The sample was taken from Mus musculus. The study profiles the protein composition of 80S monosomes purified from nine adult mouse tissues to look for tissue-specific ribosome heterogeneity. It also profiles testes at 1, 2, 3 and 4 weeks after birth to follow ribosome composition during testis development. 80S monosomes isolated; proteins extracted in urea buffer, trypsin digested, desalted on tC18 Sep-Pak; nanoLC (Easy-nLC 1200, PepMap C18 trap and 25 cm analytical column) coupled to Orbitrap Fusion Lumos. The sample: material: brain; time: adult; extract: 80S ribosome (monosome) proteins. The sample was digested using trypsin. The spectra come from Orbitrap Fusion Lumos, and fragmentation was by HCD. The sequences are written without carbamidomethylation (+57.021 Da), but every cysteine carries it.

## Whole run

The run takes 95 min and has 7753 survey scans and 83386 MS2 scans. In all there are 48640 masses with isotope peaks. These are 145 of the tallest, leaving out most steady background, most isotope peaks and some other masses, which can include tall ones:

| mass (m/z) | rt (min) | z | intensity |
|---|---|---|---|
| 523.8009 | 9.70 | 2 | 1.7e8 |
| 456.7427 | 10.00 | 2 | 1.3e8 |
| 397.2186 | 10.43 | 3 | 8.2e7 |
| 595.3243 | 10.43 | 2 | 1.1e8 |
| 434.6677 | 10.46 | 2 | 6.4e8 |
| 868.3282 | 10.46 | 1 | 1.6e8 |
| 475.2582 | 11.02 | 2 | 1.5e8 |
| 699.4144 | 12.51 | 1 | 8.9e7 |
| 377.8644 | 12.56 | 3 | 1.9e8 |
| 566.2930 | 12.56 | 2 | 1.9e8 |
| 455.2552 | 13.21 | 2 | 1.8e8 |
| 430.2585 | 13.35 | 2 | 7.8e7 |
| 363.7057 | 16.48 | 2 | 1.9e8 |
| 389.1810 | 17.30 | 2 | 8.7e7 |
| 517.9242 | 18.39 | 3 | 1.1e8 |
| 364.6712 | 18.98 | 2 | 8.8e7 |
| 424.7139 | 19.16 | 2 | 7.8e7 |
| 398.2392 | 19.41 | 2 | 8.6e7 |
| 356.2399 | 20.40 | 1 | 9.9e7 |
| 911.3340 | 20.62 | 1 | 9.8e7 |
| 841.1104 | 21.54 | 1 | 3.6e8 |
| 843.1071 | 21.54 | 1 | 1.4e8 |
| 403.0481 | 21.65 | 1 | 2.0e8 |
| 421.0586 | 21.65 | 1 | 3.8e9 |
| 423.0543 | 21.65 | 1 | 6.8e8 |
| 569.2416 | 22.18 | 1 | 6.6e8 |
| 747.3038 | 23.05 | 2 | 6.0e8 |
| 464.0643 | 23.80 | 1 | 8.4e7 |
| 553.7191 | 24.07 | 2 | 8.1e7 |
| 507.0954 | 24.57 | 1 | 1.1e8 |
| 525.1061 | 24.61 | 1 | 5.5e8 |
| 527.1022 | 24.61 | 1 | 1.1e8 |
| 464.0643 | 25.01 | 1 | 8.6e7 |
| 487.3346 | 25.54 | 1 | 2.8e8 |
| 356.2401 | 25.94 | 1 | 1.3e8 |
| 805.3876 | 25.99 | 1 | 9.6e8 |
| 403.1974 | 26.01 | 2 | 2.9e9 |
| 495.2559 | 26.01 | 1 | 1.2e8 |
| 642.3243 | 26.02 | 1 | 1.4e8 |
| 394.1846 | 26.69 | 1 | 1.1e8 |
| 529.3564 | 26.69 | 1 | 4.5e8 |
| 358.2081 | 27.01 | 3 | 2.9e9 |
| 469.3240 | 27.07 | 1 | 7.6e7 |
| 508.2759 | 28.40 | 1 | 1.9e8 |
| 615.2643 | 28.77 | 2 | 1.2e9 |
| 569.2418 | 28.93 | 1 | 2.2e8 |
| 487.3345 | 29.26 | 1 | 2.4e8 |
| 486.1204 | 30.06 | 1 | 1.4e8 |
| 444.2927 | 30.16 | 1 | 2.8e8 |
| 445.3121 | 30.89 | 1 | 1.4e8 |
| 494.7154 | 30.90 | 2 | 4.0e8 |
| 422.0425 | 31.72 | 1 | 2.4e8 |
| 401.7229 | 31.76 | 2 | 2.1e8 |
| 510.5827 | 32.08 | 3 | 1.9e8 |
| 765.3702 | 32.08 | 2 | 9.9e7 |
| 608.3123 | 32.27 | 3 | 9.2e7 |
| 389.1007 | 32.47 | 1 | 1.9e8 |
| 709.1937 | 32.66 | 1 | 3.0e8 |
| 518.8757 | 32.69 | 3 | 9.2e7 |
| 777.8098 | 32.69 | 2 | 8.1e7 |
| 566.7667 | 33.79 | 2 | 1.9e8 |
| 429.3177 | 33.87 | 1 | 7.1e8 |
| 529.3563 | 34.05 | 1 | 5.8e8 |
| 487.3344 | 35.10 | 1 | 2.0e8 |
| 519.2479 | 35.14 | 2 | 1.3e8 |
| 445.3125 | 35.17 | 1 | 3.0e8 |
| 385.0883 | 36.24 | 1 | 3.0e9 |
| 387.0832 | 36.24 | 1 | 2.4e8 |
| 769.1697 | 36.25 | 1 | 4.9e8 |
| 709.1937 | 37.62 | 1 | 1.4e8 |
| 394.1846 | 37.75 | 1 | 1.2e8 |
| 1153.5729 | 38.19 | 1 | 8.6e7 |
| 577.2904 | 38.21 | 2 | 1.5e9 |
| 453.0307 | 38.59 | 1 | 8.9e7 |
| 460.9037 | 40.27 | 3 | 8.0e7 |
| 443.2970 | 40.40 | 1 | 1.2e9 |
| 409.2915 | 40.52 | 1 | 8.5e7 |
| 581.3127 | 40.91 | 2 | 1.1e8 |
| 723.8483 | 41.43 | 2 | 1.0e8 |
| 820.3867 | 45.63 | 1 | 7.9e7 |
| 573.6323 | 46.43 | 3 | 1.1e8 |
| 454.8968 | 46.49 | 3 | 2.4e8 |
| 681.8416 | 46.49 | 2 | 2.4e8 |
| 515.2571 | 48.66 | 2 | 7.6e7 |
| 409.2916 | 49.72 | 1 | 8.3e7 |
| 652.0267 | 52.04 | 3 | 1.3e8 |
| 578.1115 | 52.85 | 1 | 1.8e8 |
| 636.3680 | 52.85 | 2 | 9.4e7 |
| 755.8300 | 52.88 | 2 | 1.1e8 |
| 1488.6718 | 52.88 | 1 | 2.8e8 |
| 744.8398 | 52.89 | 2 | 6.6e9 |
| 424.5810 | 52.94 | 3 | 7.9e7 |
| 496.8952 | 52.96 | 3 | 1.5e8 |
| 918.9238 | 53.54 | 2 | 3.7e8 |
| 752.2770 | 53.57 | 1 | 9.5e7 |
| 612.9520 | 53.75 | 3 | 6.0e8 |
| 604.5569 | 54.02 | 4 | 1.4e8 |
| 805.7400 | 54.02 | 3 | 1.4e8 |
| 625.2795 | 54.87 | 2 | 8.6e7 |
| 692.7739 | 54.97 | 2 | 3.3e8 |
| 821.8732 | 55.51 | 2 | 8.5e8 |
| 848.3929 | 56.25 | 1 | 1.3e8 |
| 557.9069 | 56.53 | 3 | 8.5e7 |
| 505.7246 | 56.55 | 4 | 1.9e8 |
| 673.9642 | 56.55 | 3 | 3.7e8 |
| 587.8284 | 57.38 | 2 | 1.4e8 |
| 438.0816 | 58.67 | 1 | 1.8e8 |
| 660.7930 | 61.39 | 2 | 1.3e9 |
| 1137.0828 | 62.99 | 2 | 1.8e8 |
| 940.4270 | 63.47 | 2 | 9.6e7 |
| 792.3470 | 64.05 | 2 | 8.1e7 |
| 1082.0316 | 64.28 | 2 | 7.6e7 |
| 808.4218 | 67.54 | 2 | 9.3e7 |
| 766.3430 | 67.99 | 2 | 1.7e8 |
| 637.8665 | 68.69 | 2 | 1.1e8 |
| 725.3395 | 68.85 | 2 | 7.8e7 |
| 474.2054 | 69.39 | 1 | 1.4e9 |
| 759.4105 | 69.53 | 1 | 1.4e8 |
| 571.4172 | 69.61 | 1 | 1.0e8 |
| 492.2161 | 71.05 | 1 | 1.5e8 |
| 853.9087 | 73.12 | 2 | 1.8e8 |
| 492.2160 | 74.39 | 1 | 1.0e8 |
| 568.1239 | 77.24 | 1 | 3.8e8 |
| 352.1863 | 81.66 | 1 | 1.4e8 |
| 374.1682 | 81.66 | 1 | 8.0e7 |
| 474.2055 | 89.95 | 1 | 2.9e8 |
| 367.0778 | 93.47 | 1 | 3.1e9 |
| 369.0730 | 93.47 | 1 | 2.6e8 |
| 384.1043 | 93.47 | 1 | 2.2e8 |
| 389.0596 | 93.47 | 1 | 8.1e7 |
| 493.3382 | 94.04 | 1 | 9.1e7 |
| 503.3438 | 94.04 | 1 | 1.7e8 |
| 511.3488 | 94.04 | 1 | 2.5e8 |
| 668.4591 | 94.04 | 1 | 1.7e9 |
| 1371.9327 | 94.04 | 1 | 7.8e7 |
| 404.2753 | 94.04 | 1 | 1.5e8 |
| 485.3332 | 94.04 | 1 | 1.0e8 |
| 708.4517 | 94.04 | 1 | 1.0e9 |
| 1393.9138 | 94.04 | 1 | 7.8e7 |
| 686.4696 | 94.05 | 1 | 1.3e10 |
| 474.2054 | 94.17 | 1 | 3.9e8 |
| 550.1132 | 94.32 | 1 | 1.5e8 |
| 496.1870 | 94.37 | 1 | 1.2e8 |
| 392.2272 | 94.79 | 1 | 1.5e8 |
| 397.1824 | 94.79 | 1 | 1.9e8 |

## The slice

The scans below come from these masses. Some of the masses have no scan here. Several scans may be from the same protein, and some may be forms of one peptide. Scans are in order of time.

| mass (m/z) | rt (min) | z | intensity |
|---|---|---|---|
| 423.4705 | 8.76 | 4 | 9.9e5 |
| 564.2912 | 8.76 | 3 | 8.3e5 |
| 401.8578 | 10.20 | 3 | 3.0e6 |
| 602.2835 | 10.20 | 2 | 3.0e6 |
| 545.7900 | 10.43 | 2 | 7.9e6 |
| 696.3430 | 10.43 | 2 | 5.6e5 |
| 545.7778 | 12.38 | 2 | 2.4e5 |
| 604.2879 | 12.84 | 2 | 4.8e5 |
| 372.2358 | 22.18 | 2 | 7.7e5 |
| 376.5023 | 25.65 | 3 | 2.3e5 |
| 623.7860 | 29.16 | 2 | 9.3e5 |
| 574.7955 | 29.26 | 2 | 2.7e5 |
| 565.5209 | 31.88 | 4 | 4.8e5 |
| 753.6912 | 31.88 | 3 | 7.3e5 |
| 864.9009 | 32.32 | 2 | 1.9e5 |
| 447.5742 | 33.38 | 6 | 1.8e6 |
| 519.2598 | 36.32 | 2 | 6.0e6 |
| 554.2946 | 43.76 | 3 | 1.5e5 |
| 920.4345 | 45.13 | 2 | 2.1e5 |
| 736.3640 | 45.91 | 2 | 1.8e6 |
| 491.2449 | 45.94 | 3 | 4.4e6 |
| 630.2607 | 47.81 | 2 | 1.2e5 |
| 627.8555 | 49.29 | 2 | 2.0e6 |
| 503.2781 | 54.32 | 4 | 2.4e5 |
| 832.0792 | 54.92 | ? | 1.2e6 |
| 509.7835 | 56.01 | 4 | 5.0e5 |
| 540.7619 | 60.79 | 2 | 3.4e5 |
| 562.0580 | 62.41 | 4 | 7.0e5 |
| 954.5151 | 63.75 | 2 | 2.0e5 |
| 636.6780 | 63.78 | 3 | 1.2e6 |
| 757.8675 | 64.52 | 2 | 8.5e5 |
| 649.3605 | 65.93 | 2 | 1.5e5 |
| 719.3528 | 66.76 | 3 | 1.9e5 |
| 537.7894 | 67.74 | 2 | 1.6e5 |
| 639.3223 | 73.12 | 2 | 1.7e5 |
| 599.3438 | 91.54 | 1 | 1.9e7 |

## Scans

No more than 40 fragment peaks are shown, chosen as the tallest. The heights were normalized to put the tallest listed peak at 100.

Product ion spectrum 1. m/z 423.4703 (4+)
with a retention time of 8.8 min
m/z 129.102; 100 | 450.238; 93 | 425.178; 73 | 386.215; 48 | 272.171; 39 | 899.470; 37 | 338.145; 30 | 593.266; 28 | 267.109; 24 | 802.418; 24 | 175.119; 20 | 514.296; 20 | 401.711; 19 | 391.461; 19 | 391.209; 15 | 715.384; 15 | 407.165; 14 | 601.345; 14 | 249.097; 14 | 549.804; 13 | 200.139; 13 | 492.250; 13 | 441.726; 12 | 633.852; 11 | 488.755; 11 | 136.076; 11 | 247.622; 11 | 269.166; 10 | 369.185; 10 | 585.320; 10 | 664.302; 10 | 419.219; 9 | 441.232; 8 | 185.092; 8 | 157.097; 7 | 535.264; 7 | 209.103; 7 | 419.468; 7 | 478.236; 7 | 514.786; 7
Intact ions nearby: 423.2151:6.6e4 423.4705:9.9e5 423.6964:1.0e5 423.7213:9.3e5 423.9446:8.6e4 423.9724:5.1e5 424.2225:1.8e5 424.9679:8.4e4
Annotation:
mz,ion
157.097,internal SP-CO
175.119,y1
185.092,internal SP
200.139,internal AK
209.103,internal HA
249.097,b2-H2O
267.109,b2
272.171,y2
338.145,b3
369.185,y3-NH3
386.215,y3
391.209,y15^4
391.461,y15^4 13C
401.711,y7^2
407.165,b4-H2O
425.178,b4
441.232,y8-H2O^2
441.726,y8-NH3^2
450.238,y8^2
549.804,y10^2
585.320,y11^2
593.266,b6
601.345,y5
633.852,y12^2
664.302,b7
715.384,y6
802.418,y7
899.470,y8
Interpretation: [+42.0106]-SHASPAAKPSNSKNPR, 0.99
Protein: Peptidyl-prolyl cis-trans isomerase D (Ppid, Q9CR16)

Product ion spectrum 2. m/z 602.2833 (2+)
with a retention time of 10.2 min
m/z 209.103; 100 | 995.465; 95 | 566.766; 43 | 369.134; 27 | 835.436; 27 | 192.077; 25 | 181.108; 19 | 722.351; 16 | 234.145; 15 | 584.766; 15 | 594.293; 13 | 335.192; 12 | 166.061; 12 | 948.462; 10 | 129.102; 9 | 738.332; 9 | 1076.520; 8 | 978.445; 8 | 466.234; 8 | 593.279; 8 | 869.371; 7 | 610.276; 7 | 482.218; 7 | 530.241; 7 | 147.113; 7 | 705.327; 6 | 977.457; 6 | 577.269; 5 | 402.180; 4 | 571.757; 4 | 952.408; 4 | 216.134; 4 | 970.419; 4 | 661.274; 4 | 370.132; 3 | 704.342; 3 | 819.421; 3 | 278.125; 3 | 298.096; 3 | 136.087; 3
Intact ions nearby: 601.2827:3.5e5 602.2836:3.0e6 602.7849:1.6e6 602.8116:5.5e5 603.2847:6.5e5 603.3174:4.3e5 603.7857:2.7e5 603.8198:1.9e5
Annotation:
mz,ion
129.102,y1-H2O
147.113,y1
181.108,a2
209.103,b2
216.134,y2-H2O
234.145,y2
298.096,internal HC
335.192,y3
369.134,b3
402.180,internal CIQ
466.234,y4
482.218,b4
530.241,internal CIQQ
566.766,y9^2
577.269,y5-NH3
593.279,p-H2O^2
594.293,y5
610.276,b5
704.342,y6-H2O
705.327,y6-NH3
722.351,y6
738.332,b6
835.436,y7
869.371,b7
952.408,b8-H2O
970.419,b8
977.457,y8-H2O
978.445,y8-NH3
995.465,y8
Interpretation: AHCIQQMTSK, 0.99
Protein: Septin-5 (Septin5, Q9Z2Q6)

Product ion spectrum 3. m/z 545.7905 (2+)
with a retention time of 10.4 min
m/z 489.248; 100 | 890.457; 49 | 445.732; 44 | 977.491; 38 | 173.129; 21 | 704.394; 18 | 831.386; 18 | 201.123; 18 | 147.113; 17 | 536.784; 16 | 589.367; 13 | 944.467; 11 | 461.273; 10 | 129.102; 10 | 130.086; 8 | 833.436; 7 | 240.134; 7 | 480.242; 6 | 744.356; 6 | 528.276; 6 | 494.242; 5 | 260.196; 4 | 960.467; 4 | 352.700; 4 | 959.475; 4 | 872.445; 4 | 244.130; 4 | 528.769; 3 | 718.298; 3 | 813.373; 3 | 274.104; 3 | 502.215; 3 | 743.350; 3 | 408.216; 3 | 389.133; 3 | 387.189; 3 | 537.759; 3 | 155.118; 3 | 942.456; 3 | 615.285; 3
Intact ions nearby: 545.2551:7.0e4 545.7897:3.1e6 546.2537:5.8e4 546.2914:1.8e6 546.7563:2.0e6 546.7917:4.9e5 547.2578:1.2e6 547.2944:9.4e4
Annotation:
mz,ion
129.102,y1-H2O
130.086,y1-NH3
147.113,y1
173.129,a2
201.123,b2
240.134,b3-H2O
244.130,internal DK
260.196,y2
274.104,internal SGE
352.700,y6^2
387.189,b4
389.133,internal SGED
408.216,y7-H2O^2
445.732,y8^2
461.273,y4
480.242,y9-H2O^2
489.248,y9^2
502.215,b5
536.784,p-H2O^2
589.367,y5
704.394,y6
813.373,b8-H2O
831.386,b8
833.436,y7
872.445,y8-H2O
890.457,y8
944.467,b9
959.475,y9-H2O
960.467,y9-NH3
977.491,y9
Interpretation: LSGEDKSNIK, 0.99
Protein: Hemoglobin subunit alpha (Hba, P01942) (or a close relative)

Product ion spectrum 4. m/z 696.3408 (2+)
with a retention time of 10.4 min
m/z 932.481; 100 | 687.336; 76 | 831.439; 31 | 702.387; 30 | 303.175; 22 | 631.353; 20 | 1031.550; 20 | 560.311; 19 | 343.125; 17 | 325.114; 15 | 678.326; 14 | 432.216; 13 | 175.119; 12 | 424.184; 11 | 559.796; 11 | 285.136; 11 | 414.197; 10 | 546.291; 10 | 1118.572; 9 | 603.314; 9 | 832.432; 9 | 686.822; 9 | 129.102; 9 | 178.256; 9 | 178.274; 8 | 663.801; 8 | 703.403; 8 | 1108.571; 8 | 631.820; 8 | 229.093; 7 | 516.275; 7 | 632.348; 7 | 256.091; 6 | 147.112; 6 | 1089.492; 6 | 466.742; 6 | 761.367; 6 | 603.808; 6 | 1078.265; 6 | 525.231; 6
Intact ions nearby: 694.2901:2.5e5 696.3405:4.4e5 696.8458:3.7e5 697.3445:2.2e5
Annotation:
mz,ion
175.119,y1
256.091,b3-H2O
303.175,y2
343.125,b4-H2O
432.216,y3
466.742,y8^2
516.275,y9^2
559.796,y10^2
560.311,y4
603.314,y11^2
631.353,y5
631.820,y12^2
687.336,p-H2O^2
702.387,y6
831.439,y7
932.481,y8
1031.550,y9
1089.492,b11
1118.572,y10
Interpretation: EGSSVTEAAKEQR, 0.99
Protein: Band 4.1-like protein 3 (Epb41l3, Q9WV92)

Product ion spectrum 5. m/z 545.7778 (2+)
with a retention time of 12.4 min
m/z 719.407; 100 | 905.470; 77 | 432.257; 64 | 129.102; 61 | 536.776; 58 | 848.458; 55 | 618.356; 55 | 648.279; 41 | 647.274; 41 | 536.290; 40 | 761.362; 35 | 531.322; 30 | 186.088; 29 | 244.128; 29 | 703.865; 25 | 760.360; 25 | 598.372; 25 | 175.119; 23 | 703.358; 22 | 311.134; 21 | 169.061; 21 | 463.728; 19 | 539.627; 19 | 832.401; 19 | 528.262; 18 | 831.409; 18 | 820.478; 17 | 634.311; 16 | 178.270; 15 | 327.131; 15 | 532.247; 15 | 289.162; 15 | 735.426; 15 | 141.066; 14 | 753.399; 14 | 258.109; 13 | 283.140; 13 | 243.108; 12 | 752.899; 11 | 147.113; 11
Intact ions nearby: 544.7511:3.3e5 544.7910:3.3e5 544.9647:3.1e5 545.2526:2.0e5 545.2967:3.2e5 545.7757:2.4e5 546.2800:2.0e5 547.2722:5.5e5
Annotation:
mz,ion
169.061,b2-NH3
175.119,y1
186.088,b2
243.108,b3
244.128,internal SVG
432.257,y4
531.322,y5
536.776,p-H2O^2
618.356,y6
719.407,y7
848.458,y8
905.470,y9
Interpretation: ANGETSVGTVR, 0.99
Protein: Sodium/calcium exchanger 2 (Slc8a2, Q8K596)
Probable second peptide in the scan: EGAALDQDNR (2+), giving b3 258.109, y2 289.162, y4 532.247, y5 647.274, y6 760.360

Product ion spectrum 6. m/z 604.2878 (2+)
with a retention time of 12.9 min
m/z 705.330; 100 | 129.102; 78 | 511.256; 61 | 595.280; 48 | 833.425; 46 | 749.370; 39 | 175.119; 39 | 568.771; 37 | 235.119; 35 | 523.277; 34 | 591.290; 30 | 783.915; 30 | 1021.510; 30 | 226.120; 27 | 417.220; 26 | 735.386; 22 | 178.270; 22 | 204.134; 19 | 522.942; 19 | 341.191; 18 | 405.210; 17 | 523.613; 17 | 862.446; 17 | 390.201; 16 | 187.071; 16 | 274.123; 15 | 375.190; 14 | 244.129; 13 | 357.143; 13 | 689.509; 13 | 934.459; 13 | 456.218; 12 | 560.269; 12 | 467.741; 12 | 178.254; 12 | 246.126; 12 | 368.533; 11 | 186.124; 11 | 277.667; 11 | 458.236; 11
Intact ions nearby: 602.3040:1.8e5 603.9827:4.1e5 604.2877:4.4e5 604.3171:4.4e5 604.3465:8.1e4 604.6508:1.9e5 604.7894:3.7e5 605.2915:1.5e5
Annotation:
mz,ion
175.119,y1
187.071,b2
357.143,b4-H2O
405.210,y3
417.220,y6^2
467.741,y7^2
511.256,y8^2
568.771,y9^2
591.290,y4
595.280,p-H2O^2
705.330,y5
833.425,y6
1021.510,y8
Interpretation: ADSTKNWTER, 0.99
Protein: Endophilin-B2 (Sh3glb2, Q8R3V5)

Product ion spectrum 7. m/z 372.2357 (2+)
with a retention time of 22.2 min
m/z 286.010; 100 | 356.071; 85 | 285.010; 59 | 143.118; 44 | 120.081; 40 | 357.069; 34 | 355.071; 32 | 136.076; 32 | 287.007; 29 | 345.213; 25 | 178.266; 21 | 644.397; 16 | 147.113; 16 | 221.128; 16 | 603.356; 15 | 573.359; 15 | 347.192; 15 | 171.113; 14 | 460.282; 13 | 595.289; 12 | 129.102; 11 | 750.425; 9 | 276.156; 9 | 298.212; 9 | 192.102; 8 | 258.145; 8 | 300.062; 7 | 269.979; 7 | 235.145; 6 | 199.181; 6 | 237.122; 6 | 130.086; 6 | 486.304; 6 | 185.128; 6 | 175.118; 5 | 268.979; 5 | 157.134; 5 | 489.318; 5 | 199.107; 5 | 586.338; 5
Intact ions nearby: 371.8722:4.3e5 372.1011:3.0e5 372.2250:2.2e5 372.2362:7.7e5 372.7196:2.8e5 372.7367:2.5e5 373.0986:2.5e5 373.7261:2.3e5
Annotation:
mz,ion
129.102,y1-H2O
130.086,y1-NH3
143.118,a2
147.113,y1
171.113,b2
258.145,y2-H2O
276.156,y2
298.212,internal AIL
347.192,y3
460.282,y4
573.359,y5
644.397,y6
Interpretation: VAILAEK, 0.98
Protein: AP-2 complex subunit alpha-1 (Ap2a1, P17426) (or a close relative)

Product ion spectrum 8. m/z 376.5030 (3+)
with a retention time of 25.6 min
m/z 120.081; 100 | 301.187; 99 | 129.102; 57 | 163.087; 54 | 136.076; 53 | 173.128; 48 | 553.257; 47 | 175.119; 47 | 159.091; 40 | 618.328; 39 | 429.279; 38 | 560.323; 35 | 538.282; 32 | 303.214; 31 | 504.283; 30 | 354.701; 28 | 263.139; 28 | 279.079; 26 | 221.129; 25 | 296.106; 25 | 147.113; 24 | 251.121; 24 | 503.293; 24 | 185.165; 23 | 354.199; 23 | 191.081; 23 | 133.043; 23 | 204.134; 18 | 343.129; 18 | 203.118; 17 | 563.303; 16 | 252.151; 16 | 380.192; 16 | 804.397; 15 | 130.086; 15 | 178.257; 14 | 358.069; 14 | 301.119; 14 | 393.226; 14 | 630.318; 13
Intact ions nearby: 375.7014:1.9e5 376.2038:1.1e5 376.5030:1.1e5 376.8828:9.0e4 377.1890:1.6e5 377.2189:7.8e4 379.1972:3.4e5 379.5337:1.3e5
Annotation:
mz,ion
133.043,a1
136.076,imm(Y)
159.091,imm(W)
175.119,y1
252.151,y4^2
296.106,a2
303.214,y2
503.293,y4
618.328,y5
804.397,y6
Interpretation: CYWDAEKR, 0.99
Protein: Aspartate aminotransferase, cytoplasmic (Got1, P05201)

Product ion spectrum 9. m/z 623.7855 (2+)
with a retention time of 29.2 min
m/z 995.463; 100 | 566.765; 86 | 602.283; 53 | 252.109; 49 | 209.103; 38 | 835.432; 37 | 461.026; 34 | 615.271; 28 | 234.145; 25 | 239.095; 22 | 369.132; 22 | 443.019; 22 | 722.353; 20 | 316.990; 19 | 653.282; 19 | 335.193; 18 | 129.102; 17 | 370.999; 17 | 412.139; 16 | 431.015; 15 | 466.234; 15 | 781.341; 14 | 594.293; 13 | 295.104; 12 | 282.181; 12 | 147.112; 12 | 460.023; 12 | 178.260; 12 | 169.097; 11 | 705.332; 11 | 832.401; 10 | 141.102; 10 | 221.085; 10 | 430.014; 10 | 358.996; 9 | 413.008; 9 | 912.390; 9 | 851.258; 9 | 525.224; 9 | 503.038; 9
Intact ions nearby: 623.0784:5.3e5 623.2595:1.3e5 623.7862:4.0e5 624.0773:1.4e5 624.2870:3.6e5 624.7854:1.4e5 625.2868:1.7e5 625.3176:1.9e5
Compared with scan 2, the neutral mass is about 43.00 Da heavier. Recurring here: scan 2's y2, y3, y4, y5, y6, y7, y8 and y9^2. Shifted by that mass: that scan's b2 to 252.109, b3 to 412.139, b4 to 525.224, b5 to 653.282, b6 to 781.341.
Annotation:
mz,ion
129.102,y1-H2O
147.112,y1
234.145,y2
252.109,b2
335.193,y3
412.139,b3
466.234,y4
525.224,b4
566.765,y9^2
594.293,y5
615.271,p-NH3^2
653.282,b5
722.353,y6
781.341,b6
835.432,y7
995.463,y8
Interpretation: [+43.0058]-AHCIQQMTSK, 0.85; alternatively something else, 0.15
Protein: Septin-5 (Septin5, Q9Z2Q6)

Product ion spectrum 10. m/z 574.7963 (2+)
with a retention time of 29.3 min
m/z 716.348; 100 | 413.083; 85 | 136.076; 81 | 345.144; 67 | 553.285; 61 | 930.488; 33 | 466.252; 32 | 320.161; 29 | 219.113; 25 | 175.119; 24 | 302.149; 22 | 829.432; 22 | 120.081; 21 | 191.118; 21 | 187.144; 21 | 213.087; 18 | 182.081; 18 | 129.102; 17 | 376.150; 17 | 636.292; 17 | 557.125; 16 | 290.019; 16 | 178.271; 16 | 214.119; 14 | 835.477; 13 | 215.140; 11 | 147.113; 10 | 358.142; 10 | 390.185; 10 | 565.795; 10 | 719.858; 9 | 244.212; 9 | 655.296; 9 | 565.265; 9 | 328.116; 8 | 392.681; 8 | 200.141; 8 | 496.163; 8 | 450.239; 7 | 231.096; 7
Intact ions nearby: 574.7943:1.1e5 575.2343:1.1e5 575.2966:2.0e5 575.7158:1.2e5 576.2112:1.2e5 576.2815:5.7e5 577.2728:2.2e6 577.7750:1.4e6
Annotation:
mz,ion
120.081,imm(F)
136.076,imm(Y)
175.119,y1
187.144,internal TL-CO
191.118,a2
215.140,internal TL
219.113,b2
302.149,b3-H2O
320.161,b3
466.252,y4
553.285,y5
565.795,p-H2O^2
716.348,y6
829.432,y7
930.488,y8
Interpretation: FATLYSPGHR, 0.99
Protein: Endonuclease domain-containing 1 protein (Endod1, Q8C522)

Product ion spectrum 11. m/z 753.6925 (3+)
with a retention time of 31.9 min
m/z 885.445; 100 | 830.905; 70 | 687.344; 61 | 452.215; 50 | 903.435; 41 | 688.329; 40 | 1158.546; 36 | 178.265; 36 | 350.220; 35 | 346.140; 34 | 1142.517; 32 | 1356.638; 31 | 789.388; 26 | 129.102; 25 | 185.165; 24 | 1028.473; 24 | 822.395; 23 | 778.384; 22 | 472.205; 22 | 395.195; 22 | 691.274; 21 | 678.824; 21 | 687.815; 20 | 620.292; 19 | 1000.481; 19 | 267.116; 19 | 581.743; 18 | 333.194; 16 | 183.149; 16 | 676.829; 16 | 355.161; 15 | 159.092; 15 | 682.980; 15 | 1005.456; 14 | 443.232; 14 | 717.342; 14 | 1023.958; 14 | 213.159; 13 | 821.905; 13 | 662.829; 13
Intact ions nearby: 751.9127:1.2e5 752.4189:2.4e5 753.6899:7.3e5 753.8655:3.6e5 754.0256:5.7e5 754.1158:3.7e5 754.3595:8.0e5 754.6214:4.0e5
Annotation:
mz,ion
129.102,y1-H2O
159.092,imm(W)
185.165,a2
213.159,b2
333.194,y2
350.220,b3
355.161,internal PEQ
395.195,b7^2
443.232,y7^2
452.215,b8^2
472.205,internal PTGTD
678.824,y12^2
687.344,y5
687.815,b13^2
789.388,b7
885.445,y7
903.435,b8
1000.481,b9
1023.958,y18^2
1158.546,b11
1356.638,y12
Interpretation: VLHACAHNPTGTDPTPEQWK, 0.90
Protein: Aspartate aminotransferase, cytoplasmic (Got1, P05201)

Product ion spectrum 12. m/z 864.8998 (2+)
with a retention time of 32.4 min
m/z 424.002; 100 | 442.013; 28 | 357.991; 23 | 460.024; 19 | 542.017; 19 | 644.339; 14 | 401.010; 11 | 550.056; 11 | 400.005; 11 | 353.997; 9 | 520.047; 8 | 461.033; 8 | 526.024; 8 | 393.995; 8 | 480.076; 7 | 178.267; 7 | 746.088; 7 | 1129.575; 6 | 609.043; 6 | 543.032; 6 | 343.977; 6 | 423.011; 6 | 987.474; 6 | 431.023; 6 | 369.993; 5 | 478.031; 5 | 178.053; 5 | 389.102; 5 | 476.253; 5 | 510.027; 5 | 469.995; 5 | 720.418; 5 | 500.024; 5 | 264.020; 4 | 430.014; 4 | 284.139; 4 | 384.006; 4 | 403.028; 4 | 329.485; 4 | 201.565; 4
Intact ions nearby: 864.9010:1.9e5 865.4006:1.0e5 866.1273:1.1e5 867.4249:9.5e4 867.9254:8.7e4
Annotation:
mz,ion
476.253,y5
644.339,y7
987.474,y10
1129.575,y12
Interpretation: NSDPWAASQQPASNAGK, 0.90
Protein: Epsin-2 (Epn2, Q8CHU3)

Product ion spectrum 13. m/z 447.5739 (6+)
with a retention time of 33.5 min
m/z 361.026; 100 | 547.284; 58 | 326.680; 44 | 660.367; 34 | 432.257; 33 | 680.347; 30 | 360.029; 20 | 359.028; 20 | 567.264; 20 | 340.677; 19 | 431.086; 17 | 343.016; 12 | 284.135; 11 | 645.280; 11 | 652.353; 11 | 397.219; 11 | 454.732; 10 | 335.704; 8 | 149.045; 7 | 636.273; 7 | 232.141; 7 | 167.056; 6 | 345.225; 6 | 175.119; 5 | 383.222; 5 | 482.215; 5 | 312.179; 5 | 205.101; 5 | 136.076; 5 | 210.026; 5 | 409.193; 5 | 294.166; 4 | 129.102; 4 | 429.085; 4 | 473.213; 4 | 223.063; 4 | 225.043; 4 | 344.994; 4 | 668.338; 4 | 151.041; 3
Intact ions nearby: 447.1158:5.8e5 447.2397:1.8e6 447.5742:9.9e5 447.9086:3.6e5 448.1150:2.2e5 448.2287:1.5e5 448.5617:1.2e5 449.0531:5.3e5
Annotation: -
Interpretation: unidentified

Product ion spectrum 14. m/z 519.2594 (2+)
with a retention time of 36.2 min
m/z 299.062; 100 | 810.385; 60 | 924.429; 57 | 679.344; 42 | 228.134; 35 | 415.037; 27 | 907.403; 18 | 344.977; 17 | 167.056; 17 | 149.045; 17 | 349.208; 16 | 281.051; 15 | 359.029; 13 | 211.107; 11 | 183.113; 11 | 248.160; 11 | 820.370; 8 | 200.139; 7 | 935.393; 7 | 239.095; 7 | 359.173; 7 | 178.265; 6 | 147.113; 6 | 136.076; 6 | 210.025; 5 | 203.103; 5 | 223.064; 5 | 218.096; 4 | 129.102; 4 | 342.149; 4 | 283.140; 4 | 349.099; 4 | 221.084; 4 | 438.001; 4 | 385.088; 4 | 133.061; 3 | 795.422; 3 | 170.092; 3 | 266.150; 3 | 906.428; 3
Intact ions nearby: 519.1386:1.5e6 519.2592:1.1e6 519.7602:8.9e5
Annotation:
mz,ion
129.102,y1-H2O
147.113,y1
200.139,a2
203.103,internal TT
211.107,b2-NH3
228.134,b2
248.160,y2
342.149,b3-NH3
349.099,internal MCG
349.208,y3
359.173,b3
679.344,y6
810.385,y7
907.403,y8-NH3
924.429,y8
Interpretation: INMCGLTTK, 0.99
Protein: Aspartate aminotransferase, cytoplasmic (Got1, P05201)

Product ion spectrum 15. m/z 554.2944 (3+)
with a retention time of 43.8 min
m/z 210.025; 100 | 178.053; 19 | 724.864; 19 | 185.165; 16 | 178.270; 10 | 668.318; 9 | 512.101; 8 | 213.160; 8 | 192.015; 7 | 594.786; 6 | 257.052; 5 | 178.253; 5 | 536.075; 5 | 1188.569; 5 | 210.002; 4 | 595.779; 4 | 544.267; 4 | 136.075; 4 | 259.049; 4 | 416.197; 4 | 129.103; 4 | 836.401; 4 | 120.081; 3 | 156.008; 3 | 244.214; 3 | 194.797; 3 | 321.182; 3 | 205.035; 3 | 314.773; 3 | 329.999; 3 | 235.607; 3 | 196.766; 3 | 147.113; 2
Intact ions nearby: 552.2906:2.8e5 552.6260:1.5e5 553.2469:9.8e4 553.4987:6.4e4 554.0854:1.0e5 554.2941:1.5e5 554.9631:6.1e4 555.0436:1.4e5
Annotation:
mz,ion
120.081,imm(F)
129.103,y1-H2O
136.075,imm(Y)
147.113,y1
185.165,a2
213.160,b2
544.267,y9^2
594.786,y10^2
668.318,y11^2
724.864,y12^2
1188.569,y10
Interpretation: LVLFTSEHSHYSIK, 0.90
Protein: Glutamate decarboxylase 1 (Gad1, P48318)

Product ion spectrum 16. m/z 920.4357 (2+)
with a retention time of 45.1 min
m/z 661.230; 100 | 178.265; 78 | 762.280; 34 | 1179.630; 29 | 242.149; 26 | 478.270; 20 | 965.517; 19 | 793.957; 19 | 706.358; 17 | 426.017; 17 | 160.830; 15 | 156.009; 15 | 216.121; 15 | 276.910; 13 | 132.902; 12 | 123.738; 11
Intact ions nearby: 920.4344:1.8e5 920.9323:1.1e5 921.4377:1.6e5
Annotation:
mz,ion
242.149,b2
478.270,b4
661.230,y6
762.280,y7
965.517,b8
1179.630,b10
Interpretation: [+43.0058]-VVVHKETEITPEDGED, 0.40; alternatively something else, 0.60
Protein: Band 4.1-like protein 3 (Epb41l3, Q9WV92), if the peptide is right

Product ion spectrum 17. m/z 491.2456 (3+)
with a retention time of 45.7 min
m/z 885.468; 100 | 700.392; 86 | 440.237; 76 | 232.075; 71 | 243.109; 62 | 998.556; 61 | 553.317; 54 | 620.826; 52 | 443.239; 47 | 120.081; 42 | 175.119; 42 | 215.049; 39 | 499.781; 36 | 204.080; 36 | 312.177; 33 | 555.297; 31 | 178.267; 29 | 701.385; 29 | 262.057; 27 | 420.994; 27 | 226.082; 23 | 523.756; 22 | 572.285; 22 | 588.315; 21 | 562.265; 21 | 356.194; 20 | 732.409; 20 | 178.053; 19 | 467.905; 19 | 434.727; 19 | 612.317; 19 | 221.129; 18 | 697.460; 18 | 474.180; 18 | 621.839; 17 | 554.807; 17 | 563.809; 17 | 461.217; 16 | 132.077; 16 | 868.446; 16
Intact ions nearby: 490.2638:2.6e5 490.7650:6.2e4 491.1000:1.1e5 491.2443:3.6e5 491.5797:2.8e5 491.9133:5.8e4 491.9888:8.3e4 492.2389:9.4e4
Annotation:
mz,ion
120.081,imm(F)
175.119,y1
204.080,a2
232.075,b2
243.109,internal NQ
312.177,y2
356.194,internal NQL
434.727,y7-NH3^2
440.237,y3
443.239,y7^2
474.180,b4
499.781,y8^2
553.317,y4
555.297,y9-NH3^2
563.809,y9^2
612.317,y10-NH3^2
620.826,y10^2
700.392,y5
868.446,y7-NH3
885.468,y7
998.556,y8
Interpretation: ACNQLGQFLQHR, 0.99
Protein: AP-2 complex subunit alpha-1 (Ap2a1, P17426) (or a close relative)

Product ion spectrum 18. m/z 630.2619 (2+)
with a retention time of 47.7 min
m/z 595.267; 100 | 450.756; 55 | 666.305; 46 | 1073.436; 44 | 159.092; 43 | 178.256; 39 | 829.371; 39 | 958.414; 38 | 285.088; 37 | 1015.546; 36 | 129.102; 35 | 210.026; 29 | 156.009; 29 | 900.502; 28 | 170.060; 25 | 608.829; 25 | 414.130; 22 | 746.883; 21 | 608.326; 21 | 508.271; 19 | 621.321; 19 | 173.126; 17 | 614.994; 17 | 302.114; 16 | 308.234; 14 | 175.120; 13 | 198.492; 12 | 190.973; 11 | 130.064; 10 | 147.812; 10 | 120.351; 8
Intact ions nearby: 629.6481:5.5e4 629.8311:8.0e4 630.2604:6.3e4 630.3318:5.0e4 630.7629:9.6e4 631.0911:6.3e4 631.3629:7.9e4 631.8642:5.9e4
Annotation:
mz,ion
159.092,imm(W)
175.120,y1
302.114,b2
595.267,y4
666.305,y5
829.371,y6
958.414,y7
1073.436,y8
Interpretation: WDEYAPCYR, 0.99
Protein: Centriole, cilia and spindle-associated protein (Ccsap, Q8QZT2)

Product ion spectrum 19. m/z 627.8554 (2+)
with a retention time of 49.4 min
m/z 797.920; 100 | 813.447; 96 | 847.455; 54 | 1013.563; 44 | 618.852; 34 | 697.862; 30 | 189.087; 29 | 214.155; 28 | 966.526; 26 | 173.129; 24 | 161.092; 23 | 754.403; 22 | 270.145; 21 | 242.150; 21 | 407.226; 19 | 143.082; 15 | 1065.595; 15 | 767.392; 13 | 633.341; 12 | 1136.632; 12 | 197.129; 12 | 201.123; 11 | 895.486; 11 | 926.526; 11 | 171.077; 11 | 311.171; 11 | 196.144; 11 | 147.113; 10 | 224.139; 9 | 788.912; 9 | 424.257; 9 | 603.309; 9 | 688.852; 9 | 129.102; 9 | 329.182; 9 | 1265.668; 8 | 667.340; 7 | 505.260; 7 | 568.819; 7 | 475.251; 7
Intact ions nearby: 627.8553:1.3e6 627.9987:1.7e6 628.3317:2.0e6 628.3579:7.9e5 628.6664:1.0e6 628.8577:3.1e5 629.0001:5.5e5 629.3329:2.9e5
Annotation:
mz,ion
129.102,y1-H2O
147.113,y1
214.155,a2
224.139,b2-H2O
242.150,b2
311.171,b3-H2O
329.182,b3
407.226,y7^2
424.257,b4-H2O
475.251,y4
603.309,y5
618.852,p-H2O^2
667.340,internal PLQEAQ
813.447,y7
926.526,y8
1013.563,y9
Interpretation: QLSLPLQEAQK, 0.99
Protein: AP-2 complex subunit alpha-1 (Ap2a1, P17426)
Probable second peptide in the scan: STVSIEEAVAKKEESFK (3+), giving b2 189.087, y6 767.392, y7 895.486, y8 966.526, y9 1065.595, y10 1136.632, y11 1265.668

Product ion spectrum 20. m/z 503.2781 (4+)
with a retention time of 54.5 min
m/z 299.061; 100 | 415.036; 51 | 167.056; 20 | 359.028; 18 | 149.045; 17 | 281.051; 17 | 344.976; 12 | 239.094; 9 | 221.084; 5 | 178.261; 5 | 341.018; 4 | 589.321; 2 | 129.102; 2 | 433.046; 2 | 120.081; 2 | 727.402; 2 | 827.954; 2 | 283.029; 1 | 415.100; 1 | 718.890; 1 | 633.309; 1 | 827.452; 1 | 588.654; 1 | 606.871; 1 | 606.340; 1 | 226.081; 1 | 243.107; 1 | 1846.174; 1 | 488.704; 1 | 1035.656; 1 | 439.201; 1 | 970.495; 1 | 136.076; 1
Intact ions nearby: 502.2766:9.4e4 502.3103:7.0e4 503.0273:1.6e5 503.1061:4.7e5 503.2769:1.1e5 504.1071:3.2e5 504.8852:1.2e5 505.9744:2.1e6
Annotation:
mz,ion
129.102,y1-H2O
606.340,y10^2
633.309,y5
718.890,y12-NH3^2
727.402,y12^2
827.452,y14^2
827.954,y14^2 13C
970.495,y8
Interpretation: INQTVEILKHTVDIEEK picked at isotope +1, 0.90
Protein: Septin-5 (Septin5, Q9Z2Q6)

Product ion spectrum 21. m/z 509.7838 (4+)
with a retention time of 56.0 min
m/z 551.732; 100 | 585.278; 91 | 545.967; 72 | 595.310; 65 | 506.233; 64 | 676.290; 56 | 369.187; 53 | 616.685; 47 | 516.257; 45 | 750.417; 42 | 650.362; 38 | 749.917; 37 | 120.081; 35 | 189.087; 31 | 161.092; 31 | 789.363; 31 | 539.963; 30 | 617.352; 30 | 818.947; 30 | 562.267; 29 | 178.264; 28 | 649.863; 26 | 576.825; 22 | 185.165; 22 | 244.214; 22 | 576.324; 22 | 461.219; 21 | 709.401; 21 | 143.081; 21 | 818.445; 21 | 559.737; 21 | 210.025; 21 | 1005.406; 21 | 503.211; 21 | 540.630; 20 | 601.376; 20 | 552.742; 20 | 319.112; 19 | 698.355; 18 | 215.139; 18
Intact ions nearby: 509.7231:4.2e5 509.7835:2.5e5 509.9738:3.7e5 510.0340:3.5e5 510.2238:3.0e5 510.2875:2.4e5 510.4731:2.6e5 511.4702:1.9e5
Annotation:
mz,ion
120.081,imm(F)
161.092,a2
189.087,b2
545.967,y13^3
576.324,y9^2
576.825,y9^2 13C
616.685,y15^3
649.863,y10^2
650.362,y16^3
709.401,y5
749.917,y12^2
750.417,y12^2 13C
818.445,y13^2
818.947,y13^2 13C
Interpretation: STLVHSLFLTDLYKDRK, 0.90
Protein: Septin-5 (Septin5, Q9Z2Q6)

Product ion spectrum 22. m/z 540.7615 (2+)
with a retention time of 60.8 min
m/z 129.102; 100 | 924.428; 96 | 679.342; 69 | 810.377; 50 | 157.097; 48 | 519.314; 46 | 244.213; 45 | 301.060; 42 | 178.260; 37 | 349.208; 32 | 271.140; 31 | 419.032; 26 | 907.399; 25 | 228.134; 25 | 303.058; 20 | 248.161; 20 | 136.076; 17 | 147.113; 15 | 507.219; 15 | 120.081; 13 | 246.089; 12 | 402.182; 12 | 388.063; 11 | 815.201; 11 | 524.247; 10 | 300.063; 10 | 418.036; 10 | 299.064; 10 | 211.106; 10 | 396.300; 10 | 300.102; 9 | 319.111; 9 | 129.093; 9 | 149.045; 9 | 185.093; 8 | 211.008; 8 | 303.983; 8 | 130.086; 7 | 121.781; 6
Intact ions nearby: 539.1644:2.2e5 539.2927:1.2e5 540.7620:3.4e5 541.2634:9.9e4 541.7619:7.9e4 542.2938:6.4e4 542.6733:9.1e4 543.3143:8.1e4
Relative to scan 14, the neutral mass is about 43.00 Da heavier. Shared peaks include scan 14's y1, y2, y3, y6, y7 and y8. Shifted by that mass: scan 14's b2 to 271.140, b3 to 402.182.
Annotation:
mz,ion
129.102,a1
130.086,y1-NH3
147.113,y1
157.097,b1
246.089,internal NM
248.161,y2
271.140,b2
349.208,y3
402.182,b3
519.314,y5
679.342,y6
810.377,y7
907.399,y8-NH3
924.428,y8
Interpretation: [+43.0058]-INMCGLTTK, 0.90
Protein: Aspartate aminotransferase, cytoplasmic (Got1, P05201)

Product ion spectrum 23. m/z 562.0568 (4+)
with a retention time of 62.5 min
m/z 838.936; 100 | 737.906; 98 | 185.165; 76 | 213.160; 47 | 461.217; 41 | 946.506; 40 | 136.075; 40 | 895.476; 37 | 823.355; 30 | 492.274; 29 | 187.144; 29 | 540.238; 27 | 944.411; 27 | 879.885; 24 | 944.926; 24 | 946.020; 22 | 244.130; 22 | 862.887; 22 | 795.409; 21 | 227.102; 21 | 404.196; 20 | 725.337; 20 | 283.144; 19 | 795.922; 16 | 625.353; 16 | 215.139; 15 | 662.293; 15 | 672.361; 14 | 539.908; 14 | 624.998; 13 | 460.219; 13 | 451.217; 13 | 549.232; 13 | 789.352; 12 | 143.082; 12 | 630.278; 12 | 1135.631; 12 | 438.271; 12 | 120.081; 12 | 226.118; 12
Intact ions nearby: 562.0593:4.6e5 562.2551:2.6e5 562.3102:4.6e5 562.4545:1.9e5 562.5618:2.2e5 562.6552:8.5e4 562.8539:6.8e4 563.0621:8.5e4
Annotation:
mz,ion
120.081,imm(F)
143.082,internal AA
185.165,a2
187.144,internal TL-CO
213.160,b2
215.139,internal TL
226.118,internal AAT-H2O
227.102,internal PE
244.130,internal AAT
438.271,b5-H2O
492.274,y12^3
737.906,y12^2
838.936,y14^2
895.476,y15^2
1135.631,y9
Interpretation: IVAATLSDPELFKEWKGNVK, 0.90
Protein: Aspartate aminotransferase, cytoplasmic (Got1, P05201)

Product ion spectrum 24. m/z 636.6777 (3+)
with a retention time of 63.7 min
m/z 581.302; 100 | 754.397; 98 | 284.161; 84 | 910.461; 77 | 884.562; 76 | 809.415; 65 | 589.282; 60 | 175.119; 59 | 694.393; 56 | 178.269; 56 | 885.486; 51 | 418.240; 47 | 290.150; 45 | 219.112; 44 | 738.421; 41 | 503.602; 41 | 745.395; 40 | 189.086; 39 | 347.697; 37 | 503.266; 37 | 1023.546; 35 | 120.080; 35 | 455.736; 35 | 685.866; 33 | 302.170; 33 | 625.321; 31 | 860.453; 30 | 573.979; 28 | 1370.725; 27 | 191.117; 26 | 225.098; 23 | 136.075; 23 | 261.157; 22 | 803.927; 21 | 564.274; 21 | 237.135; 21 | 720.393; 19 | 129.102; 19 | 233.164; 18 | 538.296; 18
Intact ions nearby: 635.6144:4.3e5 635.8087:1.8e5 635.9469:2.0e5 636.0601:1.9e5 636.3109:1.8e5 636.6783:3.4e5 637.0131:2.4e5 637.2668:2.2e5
Compared with scan 21, the neutral mass is about 128.09 Da lighter. Recurring here: scan 21's b2. Shifted by that mass, divided by the ion's charge: scan 21's y5 to 581.302 (y4 here), y12^2 to 685.866 (y11^2 here), y13^2 to 754.397 (y12^2 here).
Annotation:
mz,ion
120.080,imm(F)
136.075,imm(Y)
175.119,y1
189.086,b2
225.098,internal HS
233.164,internal LF-CO
237.135,internal VH
261.157,internal LF
284.161,b3-H2O
290.150,y2
302.170,b3
347.697,y5^2
418.240,y3
455.736,y7^2
503.266,y8-H2O^2
538.296,b5
564.274,y4-NH3
581.302,y4
625.321,b6
685.866,y11^2
694.393,y5
720.393,b7-H2O
738.421,b7
745.395,y12-H2O^2
754.397,y12^2
803.927,y13^2
809.415,y6
885.486,b8
910.461,y7
1023.546,y8
1370.725,y11
Interpretation: STLVHSLFLTDLYKDR, 0.99
Protein: Septin-5 (Septin5, Q9Z2Q6)

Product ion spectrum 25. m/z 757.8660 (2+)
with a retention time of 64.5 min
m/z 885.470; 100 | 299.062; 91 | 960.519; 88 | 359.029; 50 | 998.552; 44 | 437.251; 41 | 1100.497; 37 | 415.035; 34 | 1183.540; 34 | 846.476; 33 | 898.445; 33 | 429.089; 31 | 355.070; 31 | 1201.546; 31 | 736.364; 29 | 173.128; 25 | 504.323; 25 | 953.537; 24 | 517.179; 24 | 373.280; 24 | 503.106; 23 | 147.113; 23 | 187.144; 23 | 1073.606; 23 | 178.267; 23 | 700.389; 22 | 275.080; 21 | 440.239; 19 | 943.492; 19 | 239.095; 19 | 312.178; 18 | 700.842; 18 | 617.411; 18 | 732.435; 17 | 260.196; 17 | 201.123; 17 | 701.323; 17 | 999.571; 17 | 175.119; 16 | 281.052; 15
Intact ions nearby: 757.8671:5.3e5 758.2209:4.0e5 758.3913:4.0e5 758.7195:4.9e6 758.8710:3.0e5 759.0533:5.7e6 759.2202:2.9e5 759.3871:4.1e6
Relative to scan 17, this peptide measures about 43.00 Da heavier. Shared peaks include scan 17's y1, y2, y3, y5, y7 and y8. Shifted by that mass: that scan's b2 to 275.080, b4 to 517.179.
Annotation:
mz,ion
175.119,y1
275.080,b2
312.178,y2
440.239,y3
517.179,b4
700.389,y5
700.842,y11^2
885.470,y7
998.552,y8
Interpretation: [+43.0058]-ACNQLGQFLQHR, 0.85; alternatively something else, 0.15
Protein: AP-2 complex subunit alpha-1 (Ap2a1, P17426) (or a close relative)

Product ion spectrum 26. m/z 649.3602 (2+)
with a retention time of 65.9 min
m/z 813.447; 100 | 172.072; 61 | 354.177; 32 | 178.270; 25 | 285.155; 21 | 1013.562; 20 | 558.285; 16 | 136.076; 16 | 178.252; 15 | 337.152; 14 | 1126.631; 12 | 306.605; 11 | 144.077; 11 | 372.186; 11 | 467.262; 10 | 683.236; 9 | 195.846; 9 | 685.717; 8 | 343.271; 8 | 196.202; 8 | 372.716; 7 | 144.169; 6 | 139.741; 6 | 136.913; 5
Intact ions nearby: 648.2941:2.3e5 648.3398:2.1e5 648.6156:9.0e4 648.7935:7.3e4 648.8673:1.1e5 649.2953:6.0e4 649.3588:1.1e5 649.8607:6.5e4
Annotation:
mz,ion
144.077,a1
172.072,b1
285.155,b2
354.177,b3-H2O
372.186,b3
467.262,b4-H2O
813.447,y7
1013.562,y9
1126.631,y10
Interpretation: [+43.0058]-QLSLPLQEAQK, 0.40; alternatively something else, 0.60
Protein: AP-2 complex subunit alpha-1 (Ap2a1, P17426), if the peptide is right

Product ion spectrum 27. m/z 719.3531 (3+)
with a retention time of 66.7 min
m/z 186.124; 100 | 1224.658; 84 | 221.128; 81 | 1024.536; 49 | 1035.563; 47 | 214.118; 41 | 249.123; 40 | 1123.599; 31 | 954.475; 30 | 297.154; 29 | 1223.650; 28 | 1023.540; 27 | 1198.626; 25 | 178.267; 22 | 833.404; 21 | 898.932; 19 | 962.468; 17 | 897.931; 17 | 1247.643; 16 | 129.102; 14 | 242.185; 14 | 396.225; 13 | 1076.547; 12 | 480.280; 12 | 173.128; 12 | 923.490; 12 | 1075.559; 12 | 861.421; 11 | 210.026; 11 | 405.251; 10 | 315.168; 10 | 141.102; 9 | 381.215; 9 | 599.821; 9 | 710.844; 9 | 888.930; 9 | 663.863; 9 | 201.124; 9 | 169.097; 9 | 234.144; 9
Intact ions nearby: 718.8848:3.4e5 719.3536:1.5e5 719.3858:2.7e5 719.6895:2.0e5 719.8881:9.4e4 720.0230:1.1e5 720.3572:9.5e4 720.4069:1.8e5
Annotation:
mz,ion
221.128,a2
249.123,b2
833.404,y14^2
861.421,y6
888.930,y15-H2O^2
897.931,y15^2
954.475,y16^2
962.468,y7
1075.559,y8
1247.643,y10
Interpretation: TFLETSTETALTNEWEKR, 0.90
Protein: Band 4.1-like protein 3 (Epb41l3, Q9WV92)
Probable second peptide in the scan: NVTVTDVDIVFSK (2+), giving b2 214.118, y2 234.144, b3 315.168, y3 381.215, y4 480.280, y9 1023.540, y11 1223.650

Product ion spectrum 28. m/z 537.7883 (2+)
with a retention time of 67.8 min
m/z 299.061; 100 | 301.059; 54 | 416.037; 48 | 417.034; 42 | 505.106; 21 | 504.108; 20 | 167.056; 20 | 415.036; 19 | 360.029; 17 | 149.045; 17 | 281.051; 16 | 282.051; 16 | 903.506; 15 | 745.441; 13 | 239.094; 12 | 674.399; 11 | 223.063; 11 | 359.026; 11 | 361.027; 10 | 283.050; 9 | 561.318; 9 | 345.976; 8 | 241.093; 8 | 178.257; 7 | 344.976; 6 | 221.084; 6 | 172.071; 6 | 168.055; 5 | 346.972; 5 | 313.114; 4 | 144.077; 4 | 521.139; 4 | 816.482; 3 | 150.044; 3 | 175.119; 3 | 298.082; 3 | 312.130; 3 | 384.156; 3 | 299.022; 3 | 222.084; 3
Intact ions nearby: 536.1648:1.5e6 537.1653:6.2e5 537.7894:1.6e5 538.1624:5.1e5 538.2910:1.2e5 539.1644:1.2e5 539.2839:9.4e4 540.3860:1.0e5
Annotation:
mz,ion
144.077,a1
172.071,b1
175.119,y1
241.093,b2-H2O
312.130,b3-H2O
313.114,b3-NH3
384.156,b4-NH3
561.318,y4
674.399,y5
745.441,y6
816.482,y7
903.506,y8
Interpretation: [+43.0058]-QSAALCLLR, 0.35; alternatively something else, 0.65
Protein: AP-2 complex subunit alpha-1 (Ap2a1, P17426) (or a close relative), if the peptide is right

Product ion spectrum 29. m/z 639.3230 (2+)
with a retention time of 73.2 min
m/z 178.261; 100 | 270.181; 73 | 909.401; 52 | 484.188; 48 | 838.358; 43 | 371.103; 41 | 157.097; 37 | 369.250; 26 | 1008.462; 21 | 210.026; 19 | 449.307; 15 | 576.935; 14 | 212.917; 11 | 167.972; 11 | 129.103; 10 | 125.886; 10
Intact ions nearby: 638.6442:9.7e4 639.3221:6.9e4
Annotation:
mz,ion
129.103,a1
157.097,b1
270.181,b2
369.250,b3
838.358,y8
909.401,y9
1008.462,y10
Interpretation: [+43.0058]-ILVAGDSMDSVK, 0.40; alternatively something else, 0.60
Protein: AP-2 complex subunit alpha-1 (Ap2a1, P17426), if the peptide is right

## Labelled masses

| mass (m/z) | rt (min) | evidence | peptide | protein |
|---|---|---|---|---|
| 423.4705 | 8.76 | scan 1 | [+42.0106]-SHASPAAKPSNSKNPR | Ppid |
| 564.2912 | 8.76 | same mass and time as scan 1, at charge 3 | [+42.0106]-SHASPAAKPSNSKNPR | Ppid |
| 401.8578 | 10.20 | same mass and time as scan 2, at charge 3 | AHCIQQMTSK | Septin5 |
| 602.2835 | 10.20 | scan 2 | AHCIQQMTSK | Septin5 |
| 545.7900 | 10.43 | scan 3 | LSGEDKSNIK | Hba (or a close relative) |
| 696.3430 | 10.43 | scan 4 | EGSSVTEAAKEQR | Epb41l3 |
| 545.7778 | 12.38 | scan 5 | ANGETSVGTVR | Slc8a2 |
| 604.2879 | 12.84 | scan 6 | ADSTKNWTER | Sh3glb2 |
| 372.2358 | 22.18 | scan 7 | VAILAEK | Ap2a1 (or a close relative) |
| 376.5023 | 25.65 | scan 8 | CYWDAEKR | Got1 |
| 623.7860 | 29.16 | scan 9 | [+43.0058]-AHCIQQMTSK | Septin5 |
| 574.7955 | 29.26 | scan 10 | FATLYSPGHR | Endod1 |
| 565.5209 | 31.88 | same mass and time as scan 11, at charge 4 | VLHACAHNPTGTDPTPEQWK | Got1 |
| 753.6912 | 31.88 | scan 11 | VLHACAHNPTGTDPTPEQWK | Got1 |
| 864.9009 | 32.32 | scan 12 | NSDPWAASQQPASNAGK | Epn2 |
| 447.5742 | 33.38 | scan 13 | unassigned | - |
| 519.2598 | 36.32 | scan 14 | INMCGLTTK | Got1 |
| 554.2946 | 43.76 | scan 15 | LVLFTSEHSHYSIK | Gad1 |
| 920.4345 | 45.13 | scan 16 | [+43.0058]-VVVHKETEITPEDGED (only a guess) | Epb41l3, if the peptide is right |
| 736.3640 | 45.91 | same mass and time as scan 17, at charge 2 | ACNQLGQFLQHR | Ap2a1 (or a close relative) |
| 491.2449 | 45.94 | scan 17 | ACNQLGQFLQHR | Ap2a1 (or a close relative) |
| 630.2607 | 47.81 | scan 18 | WDEYAPCYR | Ccsap |
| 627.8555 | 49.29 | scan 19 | QLSLPLQEAQK | Ap2a1 |
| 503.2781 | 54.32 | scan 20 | INQTVEILKHTVDIEEK picked at isotope +1 | Septin5 |
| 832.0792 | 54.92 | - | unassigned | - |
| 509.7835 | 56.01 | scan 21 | STLVHSLFLTDLYKDRK | Septin5 |
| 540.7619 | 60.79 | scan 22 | [+43.0058]-INMCGLTTK | Got1 |
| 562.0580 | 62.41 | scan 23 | IVAATLSDPELFKEWKGNVK | Got1 |
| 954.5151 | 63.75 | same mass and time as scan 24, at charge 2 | STLVHSLFLTDLYKDR | Septin5 |
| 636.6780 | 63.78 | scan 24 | STLVHSLFLTDLYKDR | Septin5 |
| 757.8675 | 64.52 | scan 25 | [+43.0058]-ACNQLGQFLQHR | Ap2a1 (or a close relative) |
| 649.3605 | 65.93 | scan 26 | [+43.0058]-QLSLPLQEAQK (only a guess) | Ap2a1, if the peptide is right |
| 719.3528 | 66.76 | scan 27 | TFLETSTETALTNEWEKR | Epb41l3 |
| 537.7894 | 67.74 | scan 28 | [+43.0058]-QSAALCLLR (only a guess) | Ap2a1 (or a close relative), if the peptide is right |
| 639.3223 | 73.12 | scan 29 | [+43.0058]-ILVAGDSMDSVK (only a guess) | Ap2a1, if the peptide is right |
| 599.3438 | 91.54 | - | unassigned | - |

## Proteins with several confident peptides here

- Scans 2, 9, 20, 21 and 24: 4 peptides of Septin-5 (Septin5, Q9Z2Q6). These scans cover residues 58-74, 82-98 and 309-318 of its 369 residues.
- Scans 4 and 27: 2 peptides of Band 4.1-like protein 3 (Epb41l3, Q9WV92). These scans cover residues 580-597 and 737-749 of its 929 residues. Scan 16 may belong here too.
- Scans 7, 17, 19 and 25: 3 peptides of AP-2 complex subunit alpha-1 (Ap2a1, P17426). These scans cover residues 330-341, 428-434 and 881-891 of its 977 residues. 2 of the peptides could also come from a close relative. Scans 26, 28 and 29 may belong here too.
- Scans 8, 11, 14, 22 and 23: 4 peptides of Aspartate aminotransferase, cytoplasmic (Got1, P05201). These scans cover residues 160-167, 188-207, 306-325 and 388-396 of its 413 residues.